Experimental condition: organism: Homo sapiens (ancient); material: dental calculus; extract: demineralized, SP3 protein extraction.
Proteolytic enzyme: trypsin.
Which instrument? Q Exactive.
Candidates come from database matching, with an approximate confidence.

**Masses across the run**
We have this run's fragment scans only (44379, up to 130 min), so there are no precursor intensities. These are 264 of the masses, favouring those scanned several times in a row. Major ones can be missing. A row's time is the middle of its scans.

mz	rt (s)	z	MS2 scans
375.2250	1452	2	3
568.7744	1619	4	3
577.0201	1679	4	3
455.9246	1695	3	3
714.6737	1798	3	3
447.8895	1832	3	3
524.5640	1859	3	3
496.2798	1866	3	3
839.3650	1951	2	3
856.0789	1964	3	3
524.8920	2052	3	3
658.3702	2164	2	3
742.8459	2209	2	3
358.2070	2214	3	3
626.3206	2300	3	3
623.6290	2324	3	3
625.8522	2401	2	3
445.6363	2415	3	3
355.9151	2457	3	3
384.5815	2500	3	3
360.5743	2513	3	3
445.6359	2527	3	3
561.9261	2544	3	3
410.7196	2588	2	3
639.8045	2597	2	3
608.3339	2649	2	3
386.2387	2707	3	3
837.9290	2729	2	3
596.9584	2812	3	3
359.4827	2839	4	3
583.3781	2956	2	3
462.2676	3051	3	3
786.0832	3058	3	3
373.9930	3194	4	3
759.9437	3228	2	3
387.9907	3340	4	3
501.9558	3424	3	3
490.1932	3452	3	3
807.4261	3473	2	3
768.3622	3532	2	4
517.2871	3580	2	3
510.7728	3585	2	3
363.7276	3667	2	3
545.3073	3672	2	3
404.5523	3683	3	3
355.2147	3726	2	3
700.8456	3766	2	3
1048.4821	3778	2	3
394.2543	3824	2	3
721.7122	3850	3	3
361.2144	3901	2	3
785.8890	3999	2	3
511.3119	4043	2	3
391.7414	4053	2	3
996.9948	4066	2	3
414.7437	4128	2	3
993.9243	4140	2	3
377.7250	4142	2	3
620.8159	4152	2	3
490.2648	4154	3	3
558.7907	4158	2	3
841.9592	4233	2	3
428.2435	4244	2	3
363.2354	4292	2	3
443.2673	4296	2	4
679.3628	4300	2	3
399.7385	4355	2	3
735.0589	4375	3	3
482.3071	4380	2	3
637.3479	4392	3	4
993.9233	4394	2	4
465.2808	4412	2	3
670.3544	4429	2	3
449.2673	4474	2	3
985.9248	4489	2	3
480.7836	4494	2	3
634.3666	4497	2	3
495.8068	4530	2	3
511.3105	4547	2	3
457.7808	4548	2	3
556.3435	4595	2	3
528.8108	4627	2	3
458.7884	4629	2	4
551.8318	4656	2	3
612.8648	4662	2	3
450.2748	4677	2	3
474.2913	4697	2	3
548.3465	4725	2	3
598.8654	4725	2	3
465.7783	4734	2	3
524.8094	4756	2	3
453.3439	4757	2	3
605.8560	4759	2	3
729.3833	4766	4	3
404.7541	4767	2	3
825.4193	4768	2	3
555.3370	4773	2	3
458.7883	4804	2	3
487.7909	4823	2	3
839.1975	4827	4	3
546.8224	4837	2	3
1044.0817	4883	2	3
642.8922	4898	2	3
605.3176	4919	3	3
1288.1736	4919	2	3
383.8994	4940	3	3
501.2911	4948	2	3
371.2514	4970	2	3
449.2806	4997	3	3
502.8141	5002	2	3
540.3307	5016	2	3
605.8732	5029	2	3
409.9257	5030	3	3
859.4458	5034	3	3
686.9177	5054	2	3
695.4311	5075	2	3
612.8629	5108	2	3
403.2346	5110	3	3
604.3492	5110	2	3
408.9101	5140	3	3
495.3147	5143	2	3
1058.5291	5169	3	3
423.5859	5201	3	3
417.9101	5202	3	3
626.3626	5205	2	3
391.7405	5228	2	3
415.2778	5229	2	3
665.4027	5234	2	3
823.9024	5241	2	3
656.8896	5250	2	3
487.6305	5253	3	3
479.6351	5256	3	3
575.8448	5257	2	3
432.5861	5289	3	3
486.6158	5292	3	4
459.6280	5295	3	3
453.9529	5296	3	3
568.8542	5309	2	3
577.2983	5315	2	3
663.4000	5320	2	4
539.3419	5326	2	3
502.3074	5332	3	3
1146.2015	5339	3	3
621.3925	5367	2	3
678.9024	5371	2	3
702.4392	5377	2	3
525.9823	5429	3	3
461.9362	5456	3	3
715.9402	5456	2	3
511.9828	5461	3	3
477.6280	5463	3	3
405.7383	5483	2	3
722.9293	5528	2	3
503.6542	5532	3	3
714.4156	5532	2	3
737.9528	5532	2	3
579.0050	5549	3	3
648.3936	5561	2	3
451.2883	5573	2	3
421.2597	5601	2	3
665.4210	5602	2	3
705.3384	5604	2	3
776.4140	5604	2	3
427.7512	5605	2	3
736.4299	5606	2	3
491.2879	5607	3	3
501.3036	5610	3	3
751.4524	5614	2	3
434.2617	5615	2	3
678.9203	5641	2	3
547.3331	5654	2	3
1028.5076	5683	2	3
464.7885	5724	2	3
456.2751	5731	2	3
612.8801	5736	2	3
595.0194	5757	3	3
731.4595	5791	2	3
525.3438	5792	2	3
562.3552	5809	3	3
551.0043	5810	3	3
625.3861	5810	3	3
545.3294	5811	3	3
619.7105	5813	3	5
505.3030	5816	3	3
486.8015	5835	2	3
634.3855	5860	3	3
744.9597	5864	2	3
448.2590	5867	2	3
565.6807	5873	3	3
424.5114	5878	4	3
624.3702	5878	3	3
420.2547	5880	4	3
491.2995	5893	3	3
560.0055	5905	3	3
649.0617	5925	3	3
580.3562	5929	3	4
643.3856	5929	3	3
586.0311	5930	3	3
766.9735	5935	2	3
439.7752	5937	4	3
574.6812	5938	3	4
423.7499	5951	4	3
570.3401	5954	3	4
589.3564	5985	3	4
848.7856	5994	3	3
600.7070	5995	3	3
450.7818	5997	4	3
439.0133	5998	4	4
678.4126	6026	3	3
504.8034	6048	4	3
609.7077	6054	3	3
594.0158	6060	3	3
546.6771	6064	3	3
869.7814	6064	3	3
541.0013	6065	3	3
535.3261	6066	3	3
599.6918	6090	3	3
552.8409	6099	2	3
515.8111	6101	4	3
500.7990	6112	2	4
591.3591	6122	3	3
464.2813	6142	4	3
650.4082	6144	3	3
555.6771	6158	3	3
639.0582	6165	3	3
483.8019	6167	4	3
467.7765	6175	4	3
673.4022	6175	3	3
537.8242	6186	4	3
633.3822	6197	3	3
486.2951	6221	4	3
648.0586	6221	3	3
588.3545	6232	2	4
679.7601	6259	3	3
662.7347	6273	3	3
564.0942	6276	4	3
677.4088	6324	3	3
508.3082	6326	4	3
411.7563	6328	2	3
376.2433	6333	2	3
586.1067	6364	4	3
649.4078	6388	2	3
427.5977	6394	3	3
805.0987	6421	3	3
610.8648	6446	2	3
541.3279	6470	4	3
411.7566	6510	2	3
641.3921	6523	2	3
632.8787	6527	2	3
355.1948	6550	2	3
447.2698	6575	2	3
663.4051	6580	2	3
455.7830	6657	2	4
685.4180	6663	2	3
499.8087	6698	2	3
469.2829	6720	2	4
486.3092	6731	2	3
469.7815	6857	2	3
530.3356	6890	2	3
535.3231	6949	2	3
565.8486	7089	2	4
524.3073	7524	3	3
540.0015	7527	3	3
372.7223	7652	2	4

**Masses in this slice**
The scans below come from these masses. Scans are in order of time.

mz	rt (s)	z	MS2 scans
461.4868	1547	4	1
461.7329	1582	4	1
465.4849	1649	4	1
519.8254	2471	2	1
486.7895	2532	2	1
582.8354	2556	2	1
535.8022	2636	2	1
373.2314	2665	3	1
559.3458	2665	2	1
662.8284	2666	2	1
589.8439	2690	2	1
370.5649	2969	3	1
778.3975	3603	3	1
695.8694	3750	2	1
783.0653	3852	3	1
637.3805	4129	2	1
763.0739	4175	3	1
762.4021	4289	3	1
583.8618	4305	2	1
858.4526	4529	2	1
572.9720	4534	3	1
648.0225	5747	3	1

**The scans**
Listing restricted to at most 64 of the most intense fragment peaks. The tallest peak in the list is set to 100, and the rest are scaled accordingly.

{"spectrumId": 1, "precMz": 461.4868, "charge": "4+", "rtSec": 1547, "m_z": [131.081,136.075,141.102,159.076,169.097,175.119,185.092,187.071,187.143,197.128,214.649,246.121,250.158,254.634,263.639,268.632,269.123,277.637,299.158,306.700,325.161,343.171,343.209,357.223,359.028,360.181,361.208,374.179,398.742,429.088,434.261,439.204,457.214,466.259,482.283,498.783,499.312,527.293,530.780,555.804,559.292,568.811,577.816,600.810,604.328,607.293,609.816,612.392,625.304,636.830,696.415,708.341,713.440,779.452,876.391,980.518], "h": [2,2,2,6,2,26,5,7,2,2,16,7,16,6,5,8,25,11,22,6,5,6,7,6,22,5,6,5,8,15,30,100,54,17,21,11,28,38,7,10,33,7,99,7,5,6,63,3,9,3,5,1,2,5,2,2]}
Annotated peaks: {"175.119": "y1", "499.312": "y4", "250.158": "y4 2+", "612.392": "y5", "306.700": "y5 2+", "713.440": "y6", "357.223": "y6 2+", "466.259": "y8 2+", "530.780": "y9 2+", "559.292": "y10 2+", "609.816": "y11 2+", "187.071": "b2", "343.171": "b3", "457.214": "b4", "277.637": "b5 2+", "625.304": "b6", "482.283": "y4-NH3", "696.415": "y6-NH3", "434.261": "y8-CH4SO 2+", "498.783": "y9-CH4SO 2+", "527.293": "y10-CH4SO 2+", "577.816": "y11-CH4SO 2+", "600.810": "y11-H2O 2+", "325.161": "b3-H2O", "439.204": "b4-H2O", "268.632": "b5-H2O 2+", "269.123": "b5-NH3 2+", "607.293": "b6-H2O", "708.341": "b7-H2O", "159.076": "a2", "141.102": "int. PA-CO", "169.097": "int. PA"}
Peptide: EGRNPATGEAM[Oxidation]TIPARR 0.99

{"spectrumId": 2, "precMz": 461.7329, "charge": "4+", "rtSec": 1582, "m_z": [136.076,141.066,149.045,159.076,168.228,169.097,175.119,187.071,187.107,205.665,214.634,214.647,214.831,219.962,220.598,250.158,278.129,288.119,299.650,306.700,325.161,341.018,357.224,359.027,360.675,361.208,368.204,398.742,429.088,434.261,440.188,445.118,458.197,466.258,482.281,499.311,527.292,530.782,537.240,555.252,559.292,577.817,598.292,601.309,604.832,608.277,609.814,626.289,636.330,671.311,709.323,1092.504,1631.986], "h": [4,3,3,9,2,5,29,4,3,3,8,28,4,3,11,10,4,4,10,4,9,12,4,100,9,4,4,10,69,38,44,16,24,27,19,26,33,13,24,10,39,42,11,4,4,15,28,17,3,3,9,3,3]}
Against scan 1, this peptide measures about 0.98 Da heavier. Recurring here: that scan's y4, y4 2+, y5 2+, y6 2+, y8 2+, y9 2+, y10 2+ and y11 2+. Moved by the same mass, divided by the ion's charge: scan 1's b4 to 458.197, b5 2+ to 278.129, b6 to 626.289.
Annotated peaks: {"175.119": "y1", "499.311": "y4", "250.158": "y4 2+", "306.700": "y5 2+", "357.224": "y6 2+", "466.258": "y8 2+", "530.782": "y9 2+", "559.292": "y10 2+", "609.814": "y11 2+", "187.071": "b2", "458.197": "b4", "555.252": "b5", "278.129": "b5 2+", "626.289": "b6", "482.281": "y4-NH3", "434.261": "y8-CH4SO 2+", "527.292": "y10-CH4SO 2+", "577.817": "y11-CH4SO 2+", "636.330": "y12-H2O 2+", "325.161": "b3-H2O", "440.188": "b4-H2O", "220.598": "b4-H2O 2+", "537.240": "b5-H2O", "608.277": "b6-H2O", "709.323": "b7-H2O", "159.076": "a2", "598.292": "a6", "169.097": "int. PA", "288.119": "int. TGE"}
Peptide: EGRN[Deamidated]PATGEAM[Oxidation]TIPARR 0.99

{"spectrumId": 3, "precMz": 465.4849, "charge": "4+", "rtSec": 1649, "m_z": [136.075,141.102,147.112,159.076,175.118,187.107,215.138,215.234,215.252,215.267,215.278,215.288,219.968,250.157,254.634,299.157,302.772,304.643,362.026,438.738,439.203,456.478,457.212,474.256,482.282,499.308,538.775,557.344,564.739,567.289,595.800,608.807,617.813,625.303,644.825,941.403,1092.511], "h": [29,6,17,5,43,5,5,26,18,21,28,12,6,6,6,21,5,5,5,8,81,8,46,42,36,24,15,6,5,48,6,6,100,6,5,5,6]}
Against scan 1, this peptide measures about 15.99 Da heavier. The peaks in common include scan 1's b4, b6, y1, y4 and y4 2+. Shifted by that mass, divided by the ion's charge: that scan's y8 2+ to 474.256, y9 2+ to 538.775, y10 2+ to 567.289, y11 2+ to 617.813.
Annotated peaks: {"175.118": "y1", "499.308": "y4", "250.157": "y4 2+", "438.738": "y7 2+", "474.256": "y8 2+", "538.775": "y9 2+", "567.289": "y10 2+", "617.813": "y11 2+", "457.212": "b4", "625.303": "b6", "482.282": "y4-NH3", "608.807": "y11-H2O 2+", "439.203": "b4-H2O", "304.643": "b6-NH3 2+", "564.739": "b11-H2O 2+", "159.076": "a2", "215.138": "int. TI"}
Peptide: EGRNPATGEAM[Dioxidation]TIPARR 0.85

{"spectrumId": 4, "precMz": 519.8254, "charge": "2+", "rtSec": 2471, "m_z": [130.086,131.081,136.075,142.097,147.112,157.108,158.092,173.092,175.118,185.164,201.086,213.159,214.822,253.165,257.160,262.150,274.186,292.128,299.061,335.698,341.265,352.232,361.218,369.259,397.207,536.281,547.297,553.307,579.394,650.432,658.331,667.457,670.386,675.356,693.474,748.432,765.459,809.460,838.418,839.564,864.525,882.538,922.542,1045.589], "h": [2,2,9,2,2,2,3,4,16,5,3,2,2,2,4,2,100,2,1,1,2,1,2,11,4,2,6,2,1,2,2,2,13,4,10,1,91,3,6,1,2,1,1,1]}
Annotated peaks: {"175.118": "y1", "274.186": "y2", "670.386": "y6", "335.698": "y6 2+", "213.159": "b2", "369.259": "b3", "579.394": "b5", "650.432": "b6", "765.459": "b7", "864.525": "b8", "157.108": "y1-H2O", "158.092": "y1-NH3", "257.160": "y2-NH3", "809.460": "y7-NH3", "922.542": "y8-NH3", "352.232": "b3-NH3", "748.432": "b7-NH3", "185.164": "a2", "341.265": "a3", "397.207": "int. PLAD"}
Peptide: VLRPLADVR 0.99

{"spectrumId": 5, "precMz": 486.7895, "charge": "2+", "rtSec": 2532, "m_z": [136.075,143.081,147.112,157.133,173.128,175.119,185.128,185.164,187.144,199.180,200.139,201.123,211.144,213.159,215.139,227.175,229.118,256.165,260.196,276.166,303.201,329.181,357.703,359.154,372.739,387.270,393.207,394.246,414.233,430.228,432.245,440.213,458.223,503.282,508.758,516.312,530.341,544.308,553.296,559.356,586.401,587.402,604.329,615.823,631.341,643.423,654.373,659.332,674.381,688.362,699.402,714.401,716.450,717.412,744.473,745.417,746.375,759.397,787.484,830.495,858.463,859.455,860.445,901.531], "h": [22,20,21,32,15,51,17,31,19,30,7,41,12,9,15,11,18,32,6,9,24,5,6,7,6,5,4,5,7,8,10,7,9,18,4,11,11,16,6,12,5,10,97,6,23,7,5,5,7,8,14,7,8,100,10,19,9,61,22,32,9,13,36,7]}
Annotated peaks: {"147.112": "y1", "303.201": "y3", "432.245": "y4", "503.282": "y5", "604.329": "y6", "717.412": "y7", "830.495": "y8", "901.531": "y9", "143.081": "b2", "256.165": "b3", "414.233": "y4-H2O", "699.402": "y7-H2O", "359.154": "int. TAEG"}
Peptide: AAILTAEGVK 0.99

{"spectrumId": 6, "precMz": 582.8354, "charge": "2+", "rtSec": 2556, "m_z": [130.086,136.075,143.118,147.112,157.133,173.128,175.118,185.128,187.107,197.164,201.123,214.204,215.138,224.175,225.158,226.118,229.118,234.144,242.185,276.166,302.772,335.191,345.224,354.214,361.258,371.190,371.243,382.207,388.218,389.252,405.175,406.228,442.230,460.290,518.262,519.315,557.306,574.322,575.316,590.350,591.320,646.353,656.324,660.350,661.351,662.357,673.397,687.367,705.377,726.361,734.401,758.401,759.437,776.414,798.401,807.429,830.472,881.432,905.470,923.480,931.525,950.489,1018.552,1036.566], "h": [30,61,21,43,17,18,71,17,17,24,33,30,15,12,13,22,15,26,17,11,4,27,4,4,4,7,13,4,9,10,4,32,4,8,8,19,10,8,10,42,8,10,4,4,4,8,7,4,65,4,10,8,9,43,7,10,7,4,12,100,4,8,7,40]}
Annotated peaks: {"147.112": "y1", "234.144": "y2", "335.191": "y3", "406.228": "y4", "519.315": "y5", "590.350": "y6", "705.377": "y7", "776.414": "y8", "923.480": "y9", "1036.566": "y10", "242.185": "b2", "389.252": "b3", "460.290": "b4", "575.316": "b5", "646.353": "b6", "759.437": "b7", "830.472": "b8", "931.525": "b9", "1018.552": "b10", "130.086": "y1-NH3", "388.218": "y4-H2O", "687.367": "y7-H2O", "758.401": "y8-H2O", "905.470": "y9-H2O", "224.175": "b2-H2O", "225.158": "b2-NH3", "371.243": "b3-H2O", "557.306": "b5-H2O", "361.258": "a3", "574.322": "p-NH3 2+", "157.133": "int. AI-CO", "185.128": "int. AI", "371.190": "int. ADAI", "405.175": "int. FADA"}
Peptide: KLFADAIATSK 0.99

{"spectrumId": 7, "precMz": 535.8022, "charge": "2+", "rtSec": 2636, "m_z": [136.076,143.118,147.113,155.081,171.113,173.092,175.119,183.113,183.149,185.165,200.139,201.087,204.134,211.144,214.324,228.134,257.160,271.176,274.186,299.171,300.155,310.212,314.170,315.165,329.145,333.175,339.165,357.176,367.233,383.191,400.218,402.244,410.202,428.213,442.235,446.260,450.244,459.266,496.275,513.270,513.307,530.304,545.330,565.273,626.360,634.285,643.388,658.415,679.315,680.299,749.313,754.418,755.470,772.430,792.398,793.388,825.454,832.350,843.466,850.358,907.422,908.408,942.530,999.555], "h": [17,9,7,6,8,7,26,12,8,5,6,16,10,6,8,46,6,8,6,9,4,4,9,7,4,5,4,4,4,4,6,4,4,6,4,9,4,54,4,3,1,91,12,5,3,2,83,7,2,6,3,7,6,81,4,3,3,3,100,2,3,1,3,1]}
Annotated peaks: {"175.119": "y1", "274.186": "y2", "402.244": "y3", "459.266": "y4", "530.304": "y5", "643.388": "y6", "772.430": "y7", "843.466": "y8", "942.530": "y9", "999.555": "y10", "228.134": "b3", "299.171": "b4", "428.213": "b5", "257.160": "y2-NH3", "442.235": "y4-NH3", "626.360": "y6-NH3", "754.418": "y7-H2O", "825.454": "y8-H2O", "410.202": "b5-H2O", "200.139": "a3", "271.176": "a4", "400.218": "a5", "143.118": "int. VA-CO", "171.113": "int. VA", "173.092": "int. AE-CO", "201.087": "int. AE", "300.155": "int. VAE", "314.170": "int. AEL", "357.176": "int. GVAE"}
Peptide: AGVAELAGQVR 0.99

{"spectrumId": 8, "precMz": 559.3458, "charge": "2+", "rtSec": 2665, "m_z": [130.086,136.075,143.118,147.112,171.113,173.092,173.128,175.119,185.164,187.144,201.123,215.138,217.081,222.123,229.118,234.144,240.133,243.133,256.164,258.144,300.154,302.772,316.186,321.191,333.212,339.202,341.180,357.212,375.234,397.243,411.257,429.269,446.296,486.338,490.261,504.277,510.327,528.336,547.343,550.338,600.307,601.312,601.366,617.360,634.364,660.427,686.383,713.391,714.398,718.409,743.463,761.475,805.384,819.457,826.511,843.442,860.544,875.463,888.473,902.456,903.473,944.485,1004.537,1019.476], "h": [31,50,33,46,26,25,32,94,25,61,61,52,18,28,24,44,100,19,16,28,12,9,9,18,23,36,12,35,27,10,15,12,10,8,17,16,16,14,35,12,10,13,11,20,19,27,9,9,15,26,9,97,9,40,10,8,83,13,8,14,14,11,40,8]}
Annotated peaks: {"147.112": "y1", "234.144": "y2", "333.212": "y3", "446.296": "y4", "547.343": "y5", "660.427": "y6", "761.475": "y7", "860.544": "y8", "258.144": "b2", "357.212": "b3", "130.086": "y1-NH3", "316.186": "y3-NH3", "429.269": "y4-NH3", "743.463": "y7-H2O", "240.133": "b2-H2O", "339.202": "b3-H2O", "550.338": "p-H2O 2+"}
Peptide: EKVTLTLVSK 0.99

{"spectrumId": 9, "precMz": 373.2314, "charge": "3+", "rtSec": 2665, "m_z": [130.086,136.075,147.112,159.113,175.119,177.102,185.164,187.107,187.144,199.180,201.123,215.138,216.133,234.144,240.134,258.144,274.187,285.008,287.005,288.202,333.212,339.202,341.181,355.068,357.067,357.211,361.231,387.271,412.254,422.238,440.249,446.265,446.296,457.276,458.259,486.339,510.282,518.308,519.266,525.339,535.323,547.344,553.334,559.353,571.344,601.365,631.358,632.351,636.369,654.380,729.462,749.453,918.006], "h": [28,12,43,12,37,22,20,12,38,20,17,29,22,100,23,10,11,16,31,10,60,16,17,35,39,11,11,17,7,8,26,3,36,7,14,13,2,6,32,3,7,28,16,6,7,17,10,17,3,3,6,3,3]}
The same neutral mass as scan 8, in a different charge state and at about the same time. Recurring here: that scan's b2, b3, y1, y2, y3, y4 and y5.
Annotated peaks: {"147.112": "y1", "234.144": "y2", "333.212": "y3", "446.296": "y4", "547.344": "y5", "258.144": "b2", "357.211": "b3", "458.259": "b4", "571.344": "b5", "130.086": "y1-NH3", "216.133": "y2-H2O", "215.138": "y4-NH3 2+", "240.134": "b2-H2O", "339.202": "b3-H2O", "440.249": "b4-H2O", "553.334": "b5-H2O", "654.380": "b6-H2O", "159.113": "int. VS-CO", "187.107": "int. VS", "201.123": "int. VT"}
Peptide: EKVTLTLVSK 0.99

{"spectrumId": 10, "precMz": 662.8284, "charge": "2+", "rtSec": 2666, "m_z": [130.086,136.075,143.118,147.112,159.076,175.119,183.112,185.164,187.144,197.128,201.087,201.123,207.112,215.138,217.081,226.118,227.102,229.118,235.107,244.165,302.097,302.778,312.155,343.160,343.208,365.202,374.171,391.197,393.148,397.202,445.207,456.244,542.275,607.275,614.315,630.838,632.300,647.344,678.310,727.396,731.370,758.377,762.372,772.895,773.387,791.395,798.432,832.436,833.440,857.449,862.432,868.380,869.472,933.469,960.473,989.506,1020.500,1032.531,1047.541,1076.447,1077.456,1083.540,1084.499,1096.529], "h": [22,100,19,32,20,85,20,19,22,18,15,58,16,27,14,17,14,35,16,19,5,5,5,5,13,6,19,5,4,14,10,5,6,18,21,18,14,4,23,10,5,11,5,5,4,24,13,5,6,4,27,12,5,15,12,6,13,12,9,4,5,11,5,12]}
Annotated peaks: {"147.112": "y1", "244.165": "y2", "607.275": "y5", "678.310": "y6", "791.395": "y7", "862.432": "y8", "933.469": "y9", "1096.529": "y10", "229.118": "b2", "647.344": "b6", "130.086": "y1-NH3", "773.387": "y7-H2O", "374.171": "b3-H2O", "445.207": "b4-H2O", "201.123": "a2", "201.087": "int. AE", "207.112": "int. YA-CO", "235.107": "int. YA", "136.075": "immonium Y"}
Peptide: EVYAALAAEM[Dioxidation]PK 0.85

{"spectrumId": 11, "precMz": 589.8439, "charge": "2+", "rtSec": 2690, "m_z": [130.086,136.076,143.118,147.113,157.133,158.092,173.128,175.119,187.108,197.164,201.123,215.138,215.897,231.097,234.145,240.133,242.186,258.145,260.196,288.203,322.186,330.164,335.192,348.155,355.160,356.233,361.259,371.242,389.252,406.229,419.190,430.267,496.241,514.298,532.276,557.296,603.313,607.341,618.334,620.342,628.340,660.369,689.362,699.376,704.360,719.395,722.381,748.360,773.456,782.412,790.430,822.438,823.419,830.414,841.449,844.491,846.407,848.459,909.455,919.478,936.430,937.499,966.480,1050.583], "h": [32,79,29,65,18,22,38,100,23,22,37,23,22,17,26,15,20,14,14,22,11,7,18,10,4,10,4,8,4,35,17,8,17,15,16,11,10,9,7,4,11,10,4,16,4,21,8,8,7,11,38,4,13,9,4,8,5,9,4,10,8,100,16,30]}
Annotated peaks: no assignments
Peptide: unassigned

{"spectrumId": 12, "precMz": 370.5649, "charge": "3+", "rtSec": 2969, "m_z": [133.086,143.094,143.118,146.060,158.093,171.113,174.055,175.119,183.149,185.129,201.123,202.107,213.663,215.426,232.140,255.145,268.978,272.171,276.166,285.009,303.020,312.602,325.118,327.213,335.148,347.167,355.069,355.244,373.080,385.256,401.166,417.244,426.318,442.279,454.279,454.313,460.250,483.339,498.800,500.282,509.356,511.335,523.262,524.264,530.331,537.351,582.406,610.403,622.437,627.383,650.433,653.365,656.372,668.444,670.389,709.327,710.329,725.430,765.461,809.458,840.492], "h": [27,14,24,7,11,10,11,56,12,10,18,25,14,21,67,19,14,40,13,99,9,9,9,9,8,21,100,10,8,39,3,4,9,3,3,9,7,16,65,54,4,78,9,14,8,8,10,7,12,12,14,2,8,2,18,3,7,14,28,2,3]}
Annotated peaks: {"175.119": "y1", "232.140": "y2", "347.167": "y3", "460.250": "y4", "670.389": "y6", "276.166": "y7 3+", "498.800": "y9 2+", "171.113": "b2", "537.351": "b5", "650.433": "b6", "158.093": "y1-NH3", "653.365": "y6-NH3", "809.458": "y7-NH3", "143.118": "a2", "509.356": "a5", "622.437": "a6", "327.213": "int. GIR"}
Peptide: IGIRPLIDGR 0.70; alternatively IGIRPIIDGR 0.30
These differ only by I and L, which have the same mass.

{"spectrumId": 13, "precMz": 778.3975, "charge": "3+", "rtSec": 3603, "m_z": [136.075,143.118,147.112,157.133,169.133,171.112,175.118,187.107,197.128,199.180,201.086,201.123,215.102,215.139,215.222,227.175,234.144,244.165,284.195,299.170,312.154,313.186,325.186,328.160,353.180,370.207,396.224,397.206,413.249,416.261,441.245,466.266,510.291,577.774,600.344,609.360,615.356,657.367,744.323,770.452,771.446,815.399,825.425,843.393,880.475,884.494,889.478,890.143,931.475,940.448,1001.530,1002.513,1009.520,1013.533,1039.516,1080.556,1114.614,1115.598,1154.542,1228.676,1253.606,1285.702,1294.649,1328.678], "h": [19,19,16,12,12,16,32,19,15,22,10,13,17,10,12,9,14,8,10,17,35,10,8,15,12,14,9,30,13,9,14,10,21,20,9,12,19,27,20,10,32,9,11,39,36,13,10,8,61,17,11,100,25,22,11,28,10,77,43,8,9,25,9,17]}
Annotated peaks: {"147.112": "y1", "234.144": "y2", "397.206": "y3", "510.291": "y4", "609.360": "y5", "880.475": "y8", "1009.520": "y9", "1080.556": "y10", "1294.649": "y12", "1002.513": "y19 2+", "215.102": "b2", "744.323": "b7", "843.393": "b8", "940.448": "b9", "1039.516": "b10", "1154.542": "b11", "577.774": "b11 2+", "1253.606": "b12", "187.107": "a2", "815.399": "a8", "143.118": "int. VA-CO", "169.133": "int. VP-CO", "171.112": "int. VA", "197.128": "int. VP", "201.086": "int. AE", "312.154": "int. PVD", "136.075": "immonium Y"}
Peptide: VDDSGNRVPVDVAEGDVVIYSK 0.99
Another precursor seems to contribute: AAQGLLAC[Carbamidomethyl]GVAQGALR, charge 2, m/z 778.42; its peaks: y1 175.118, b4 328.160, y4 416.261, b5 441.245, y6 615.356, y8 771.446, y9 931.475, y11 1115.598, y12 1228.676, y13 1285.702

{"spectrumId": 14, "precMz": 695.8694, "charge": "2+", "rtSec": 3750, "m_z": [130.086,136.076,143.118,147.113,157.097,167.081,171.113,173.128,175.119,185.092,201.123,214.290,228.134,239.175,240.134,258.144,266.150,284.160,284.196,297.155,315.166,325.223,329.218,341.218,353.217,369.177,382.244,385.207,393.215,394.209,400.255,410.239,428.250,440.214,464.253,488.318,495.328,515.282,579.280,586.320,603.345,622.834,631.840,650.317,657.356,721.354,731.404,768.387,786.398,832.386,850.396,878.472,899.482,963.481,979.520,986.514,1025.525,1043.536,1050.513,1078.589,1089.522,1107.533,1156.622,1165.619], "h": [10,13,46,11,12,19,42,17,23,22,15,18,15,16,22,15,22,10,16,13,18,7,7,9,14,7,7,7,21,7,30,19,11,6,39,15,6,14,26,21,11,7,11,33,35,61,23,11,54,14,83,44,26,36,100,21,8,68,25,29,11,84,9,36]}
Annotated peaks: {"147.113": "y1", "393.215": "y3", "464.253": "y4", "579.280": "y5", "650.317": "y6", "721.354": "y7", "850.396": "y8", "963.481": "y9", "1050.513": "y10", "1107.533": "y11", "171.113": "b2", "284.196": "b3", "341.218": "b4", "428.250": "b5", "130.086": "y1-NH3", "329.218": "y3-CH4SO", "515.282": "y5-CH4SO", "586.320": "y6-CH4SO", "657.356": "y7-CH4SO", "786.398": "y8-CH4SO", "832.386": "y8-H2O", "899.482": "y9-CH4SO", "986.514": "y10-CH4SO", "1043.536": "y11-CH4SO", "1089.522": "y11-H2O", "1156.622": "y12-CH4SO", "410.239": "b5-H2O", "143.118": "a2", "400.255": "a5", "240.134": "int. IGS-H2O", "258.144": "int. IGS", "385.207": "int. IEAA"}
Peptide: GLIGSIEAADAM[Oxidation]VK 0.99

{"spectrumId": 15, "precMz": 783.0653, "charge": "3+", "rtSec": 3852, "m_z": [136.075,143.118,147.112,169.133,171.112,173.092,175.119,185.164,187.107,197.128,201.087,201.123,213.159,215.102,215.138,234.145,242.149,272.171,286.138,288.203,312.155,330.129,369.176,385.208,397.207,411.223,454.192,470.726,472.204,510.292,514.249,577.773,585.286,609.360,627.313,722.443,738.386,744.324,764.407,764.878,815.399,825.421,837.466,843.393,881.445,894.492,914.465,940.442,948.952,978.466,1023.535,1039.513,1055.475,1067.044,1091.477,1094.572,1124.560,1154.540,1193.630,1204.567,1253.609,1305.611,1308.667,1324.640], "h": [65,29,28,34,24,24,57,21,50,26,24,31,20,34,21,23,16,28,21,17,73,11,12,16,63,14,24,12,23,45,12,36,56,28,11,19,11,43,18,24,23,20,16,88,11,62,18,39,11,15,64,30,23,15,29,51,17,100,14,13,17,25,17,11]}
Annotated peaks: no assignments
Peptide: no peptide assigned

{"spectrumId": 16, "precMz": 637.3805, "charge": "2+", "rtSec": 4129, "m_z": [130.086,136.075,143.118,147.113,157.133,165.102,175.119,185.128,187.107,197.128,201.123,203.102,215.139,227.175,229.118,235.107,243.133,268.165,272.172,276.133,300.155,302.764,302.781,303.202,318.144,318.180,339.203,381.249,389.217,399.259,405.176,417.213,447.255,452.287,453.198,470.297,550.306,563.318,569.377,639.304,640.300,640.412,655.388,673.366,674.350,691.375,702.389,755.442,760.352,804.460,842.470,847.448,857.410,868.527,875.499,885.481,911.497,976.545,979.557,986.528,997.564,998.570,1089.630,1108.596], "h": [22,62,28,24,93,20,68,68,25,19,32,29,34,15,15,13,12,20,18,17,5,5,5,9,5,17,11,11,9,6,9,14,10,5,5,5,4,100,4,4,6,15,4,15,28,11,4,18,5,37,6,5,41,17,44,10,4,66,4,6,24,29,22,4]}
Annotated peaks: {"147.113": "y1", "303.202": "y3", "563.318": "y5", "691.375": "y6", "804.460": "y7", "875.499": "y8", "976.545": "y9", "1089.630": "y10", "185.128": "b2", "399.259": "b4", "470.297": "b5", "130.086": "y1-NH3", "674.350": "y6-NH3", "381.249": "b4-H2O", "452.287": "b5-H2O", "157.133": "a2", "197.128": "int. LT-H2O", "215.139": "int. LT", "227.175": "int. LL", "318.144": "int. PYG", "339.203": "int. LQP", "417.213": "int. PYGV", "136.075": "immonium Y"}
Peptide: ALLTALQPYGVK 0.99

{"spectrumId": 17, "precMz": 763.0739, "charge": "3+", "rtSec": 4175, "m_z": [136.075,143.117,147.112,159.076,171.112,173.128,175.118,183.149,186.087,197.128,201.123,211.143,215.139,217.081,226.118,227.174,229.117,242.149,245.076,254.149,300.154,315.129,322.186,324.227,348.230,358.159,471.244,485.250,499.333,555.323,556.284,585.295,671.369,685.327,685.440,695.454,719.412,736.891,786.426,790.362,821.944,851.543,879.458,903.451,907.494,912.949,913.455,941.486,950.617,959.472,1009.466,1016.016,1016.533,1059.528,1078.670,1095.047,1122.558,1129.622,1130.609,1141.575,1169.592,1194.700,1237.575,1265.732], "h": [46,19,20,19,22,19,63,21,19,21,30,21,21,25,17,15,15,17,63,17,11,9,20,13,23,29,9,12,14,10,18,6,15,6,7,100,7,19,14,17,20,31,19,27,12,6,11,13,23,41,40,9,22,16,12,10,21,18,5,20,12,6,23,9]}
Annotated peaks: {"147.112": "y1", "499.333": "y4", "695.454": "y6", "348.230": "y6 2+", "851.543": "y8", "950.617": "y9", "1078.670": "y10", "245.076": "b2", "358.159": "b3", "471.244": "b4", "217.081": "a2", "254.149": "int. GVP", "315.129": "int. QAD"}
Peptide: DELLM[Oxidation]QFQADQVGVPVVRPK isolated at M+2 0.90

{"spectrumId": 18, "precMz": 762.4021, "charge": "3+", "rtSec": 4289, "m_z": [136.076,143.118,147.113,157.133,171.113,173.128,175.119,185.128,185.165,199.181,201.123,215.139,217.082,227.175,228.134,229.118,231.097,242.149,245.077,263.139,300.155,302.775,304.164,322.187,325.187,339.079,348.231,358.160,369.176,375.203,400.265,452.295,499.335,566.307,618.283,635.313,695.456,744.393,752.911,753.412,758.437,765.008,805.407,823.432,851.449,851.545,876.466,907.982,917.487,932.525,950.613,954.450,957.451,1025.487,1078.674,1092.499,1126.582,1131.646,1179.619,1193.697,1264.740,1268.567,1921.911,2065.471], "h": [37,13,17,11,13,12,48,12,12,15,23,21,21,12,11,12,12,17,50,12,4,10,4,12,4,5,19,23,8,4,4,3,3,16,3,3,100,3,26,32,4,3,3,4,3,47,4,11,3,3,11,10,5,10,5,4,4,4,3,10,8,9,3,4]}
Annotated peaks: {"147.113": "y1", "400.265": "y3", "499.335": "y4", "695.456": "y6", "348.231": "y6 2+", "851.545": "y8", "950.613": "y9", "1078.674": "y10", "1193.697": "y11", "1264.740": "y12", "907.982": "y16 2+", "245.077": "b2", "358.160": "b3", "618.283": "b5", "1092.499": "b9", "217.082": "a2", "452.295": "int. PVVR"}
Peptide: DELLM[Oxidation]QFQADQVGVPVVRPK 0.99

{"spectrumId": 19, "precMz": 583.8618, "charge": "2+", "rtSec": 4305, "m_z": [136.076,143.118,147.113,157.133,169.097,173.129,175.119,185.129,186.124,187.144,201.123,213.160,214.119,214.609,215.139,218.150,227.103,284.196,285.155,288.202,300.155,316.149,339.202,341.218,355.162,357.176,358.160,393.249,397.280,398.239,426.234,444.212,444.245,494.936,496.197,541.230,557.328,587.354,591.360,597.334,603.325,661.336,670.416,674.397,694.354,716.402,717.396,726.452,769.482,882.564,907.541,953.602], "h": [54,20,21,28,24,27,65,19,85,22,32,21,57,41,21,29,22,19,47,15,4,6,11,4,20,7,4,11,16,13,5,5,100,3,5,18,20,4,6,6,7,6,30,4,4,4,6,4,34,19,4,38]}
Annotated peaks: {"147.113": "y1", "218.150": "y2", "444.245": "y4", "557.328": "y5", "670.416": "y6", "769.482": "y7", "882.564": "y8", "953.602": "y9", "214.119": "b2", "285.155": "b3", "398.239": "b4", "201.123": "y2-NH3", "426.234": "y4-H2O", "186.124": "a2", "157.133": "int. AL-CO", "185.129": "int. AL", "213.160": "int. LV", "227.103": "int. PE", "284.196": "int. VAL", "397.280": "int. ALVL"}
Peptide: NVALVLLPEAK 0.99

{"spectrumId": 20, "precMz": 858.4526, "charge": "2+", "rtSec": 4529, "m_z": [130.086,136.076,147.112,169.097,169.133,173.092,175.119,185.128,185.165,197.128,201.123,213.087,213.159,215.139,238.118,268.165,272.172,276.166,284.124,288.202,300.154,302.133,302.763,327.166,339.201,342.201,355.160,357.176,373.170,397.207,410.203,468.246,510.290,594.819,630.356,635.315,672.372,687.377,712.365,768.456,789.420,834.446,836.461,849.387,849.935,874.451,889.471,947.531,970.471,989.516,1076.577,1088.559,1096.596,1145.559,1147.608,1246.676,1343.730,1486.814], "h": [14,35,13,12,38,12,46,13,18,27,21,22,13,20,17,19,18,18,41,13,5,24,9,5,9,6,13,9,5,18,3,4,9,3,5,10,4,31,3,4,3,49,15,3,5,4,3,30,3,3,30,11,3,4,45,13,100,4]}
Annotated peaks: {"175.119": "y1", "272.172": "y2", "630.356": "y6", "687.377": "y7", "834.446": "y8", "947.531": "y9", "1076.577": "y10", "1147.608": "y11", "1246.676": "y12", "1343.730": "y13", "672.372": "y13 2+", "302.133": "b3", "373.170": "b4", "213.087": "b2-H2O", "284.124": "b3-H2O", "355.160": "b4-H2O", "849.935": "p-NH3 2+", "169.097": "int. AP", "169.133": "int. PV-CO", "173.092": "int. TA", "197.128": "int. PV", "201.123": "int. VT", "268.165": "int. APV", "300.154": "int. VAE", "339.201": "int. AAPV", "397.207": "int. PVAE", "510.290": "int. PVAEL"}
Peptide: ETAAPVAELFGTGVTPR 0.99

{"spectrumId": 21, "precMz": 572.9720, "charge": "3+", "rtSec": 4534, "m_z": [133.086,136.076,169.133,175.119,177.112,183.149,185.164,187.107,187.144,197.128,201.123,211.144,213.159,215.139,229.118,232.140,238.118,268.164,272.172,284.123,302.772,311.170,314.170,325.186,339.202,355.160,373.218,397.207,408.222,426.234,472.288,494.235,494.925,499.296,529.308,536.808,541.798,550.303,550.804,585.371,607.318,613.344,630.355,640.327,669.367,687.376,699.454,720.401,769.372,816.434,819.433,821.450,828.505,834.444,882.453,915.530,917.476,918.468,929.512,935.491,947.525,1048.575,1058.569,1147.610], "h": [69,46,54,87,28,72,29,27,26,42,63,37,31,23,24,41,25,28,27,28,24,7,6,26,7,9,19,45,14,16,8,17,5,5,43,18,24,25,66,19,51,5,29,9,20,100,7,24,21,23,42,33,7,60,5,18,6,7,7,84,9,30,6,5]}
Annotated peaks: {"175.119": "y1", "272.172": "y2", "373.218": "y3", "472.288": "y4", "529.308": "y5", "630.355": "y6", "687.376": "y7", "834.444": "y8", "947.525": "y9", "1147.610": "y11", "640.327": "b7", "769.372": "b8", "882.453": "b9", "669.367": "y7-H2O", "816.434": "y8-H2O", "929.512": "y9-H2O", "1058.569": "y10-H2O", "284.123": "b3-H2O", "355.160": "b4-H2O", "268.164": "int. APV", "314.170": "int. AEL", "339.202": "int. AAPV", "397.207": "int. PVAE"}
Peptide: ETAAPVAELFGTGVTPR isolated at M+1 0.99

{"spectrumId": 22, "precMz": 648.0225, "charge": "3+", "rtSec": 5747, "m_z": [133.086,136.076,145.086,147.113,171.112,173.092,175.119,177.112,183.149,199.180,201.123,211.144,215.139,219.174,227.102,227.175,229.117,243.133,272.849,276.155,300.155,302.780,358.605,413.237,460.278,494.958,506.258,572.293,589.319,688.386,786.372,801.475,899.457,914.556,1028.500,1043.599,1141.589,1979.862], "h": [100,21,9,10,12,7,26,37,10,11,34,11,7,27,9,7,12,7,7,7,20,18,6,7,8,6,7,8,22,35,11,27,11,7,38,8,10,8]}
Annotated peaks: {"147.113": "y1", "276.155": "y2", "460.278": "y4", "589.319": "y5", "688.386": "y6", "801.475": "y7", "914.556": "y8", "1043.599": "y9", "229.117": "b2", "786.372": "b7", "899.457": "b8", "1028.500": "b9", "1141.589": "b10", "572.293": "y5-NH3", "201.123": "a2", "300.155": "int. VEA", "413.237": "int. IVEA"}
Peptide: LDSNREALELIVEAIEK 0.99

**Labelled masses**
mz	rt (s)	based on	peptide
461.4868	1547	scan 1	EGRNPATGEAM[Oxidation]TIPARR
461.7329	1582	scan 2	EGRN[Deamidated]PATGEAM[Oxidation]TIPARR
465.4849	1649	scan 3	EGRNPATGEAM[Dioxidation]TIPARR
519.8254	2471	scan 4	VLRPLADVR
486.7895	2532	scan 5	AAILTAEGVK
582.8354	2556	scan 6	KLFADAIATSK
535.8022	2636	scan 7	AGVAELAGQVR
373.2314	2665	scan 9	EKVTLTLVSK
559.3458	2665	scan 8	EKVTLTLVSK
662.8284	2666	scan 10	EVYAALAAEM[Dioxidation]PK
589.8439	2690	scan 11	unassigned
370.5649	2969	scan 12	IGIRPLIDGR (I or L uncertain)
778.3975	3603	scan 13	VDDSGNRVPVDVAEGDVVIYSK
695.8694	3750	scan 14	GLIGSIEAADAM[Oxidation]VK
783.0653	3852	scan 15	unassigned
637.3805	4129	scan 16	ALLTALQPYGVK
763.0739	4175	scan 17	DELLM[Oxidation]QFQADQVGVPVVRPK isolated at M+2
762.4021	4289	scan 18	DELLM[Oxidation]QFQADQVGVPVVRPK
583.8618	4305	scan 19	NVALVLLPEAK
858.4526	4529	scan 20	ETAAPVAELFGTGVTPR
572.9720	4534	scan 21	ETAAPVAELFGTGVTPR isolated at M+1
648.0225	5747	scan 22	LDSNREALELIVEAIEK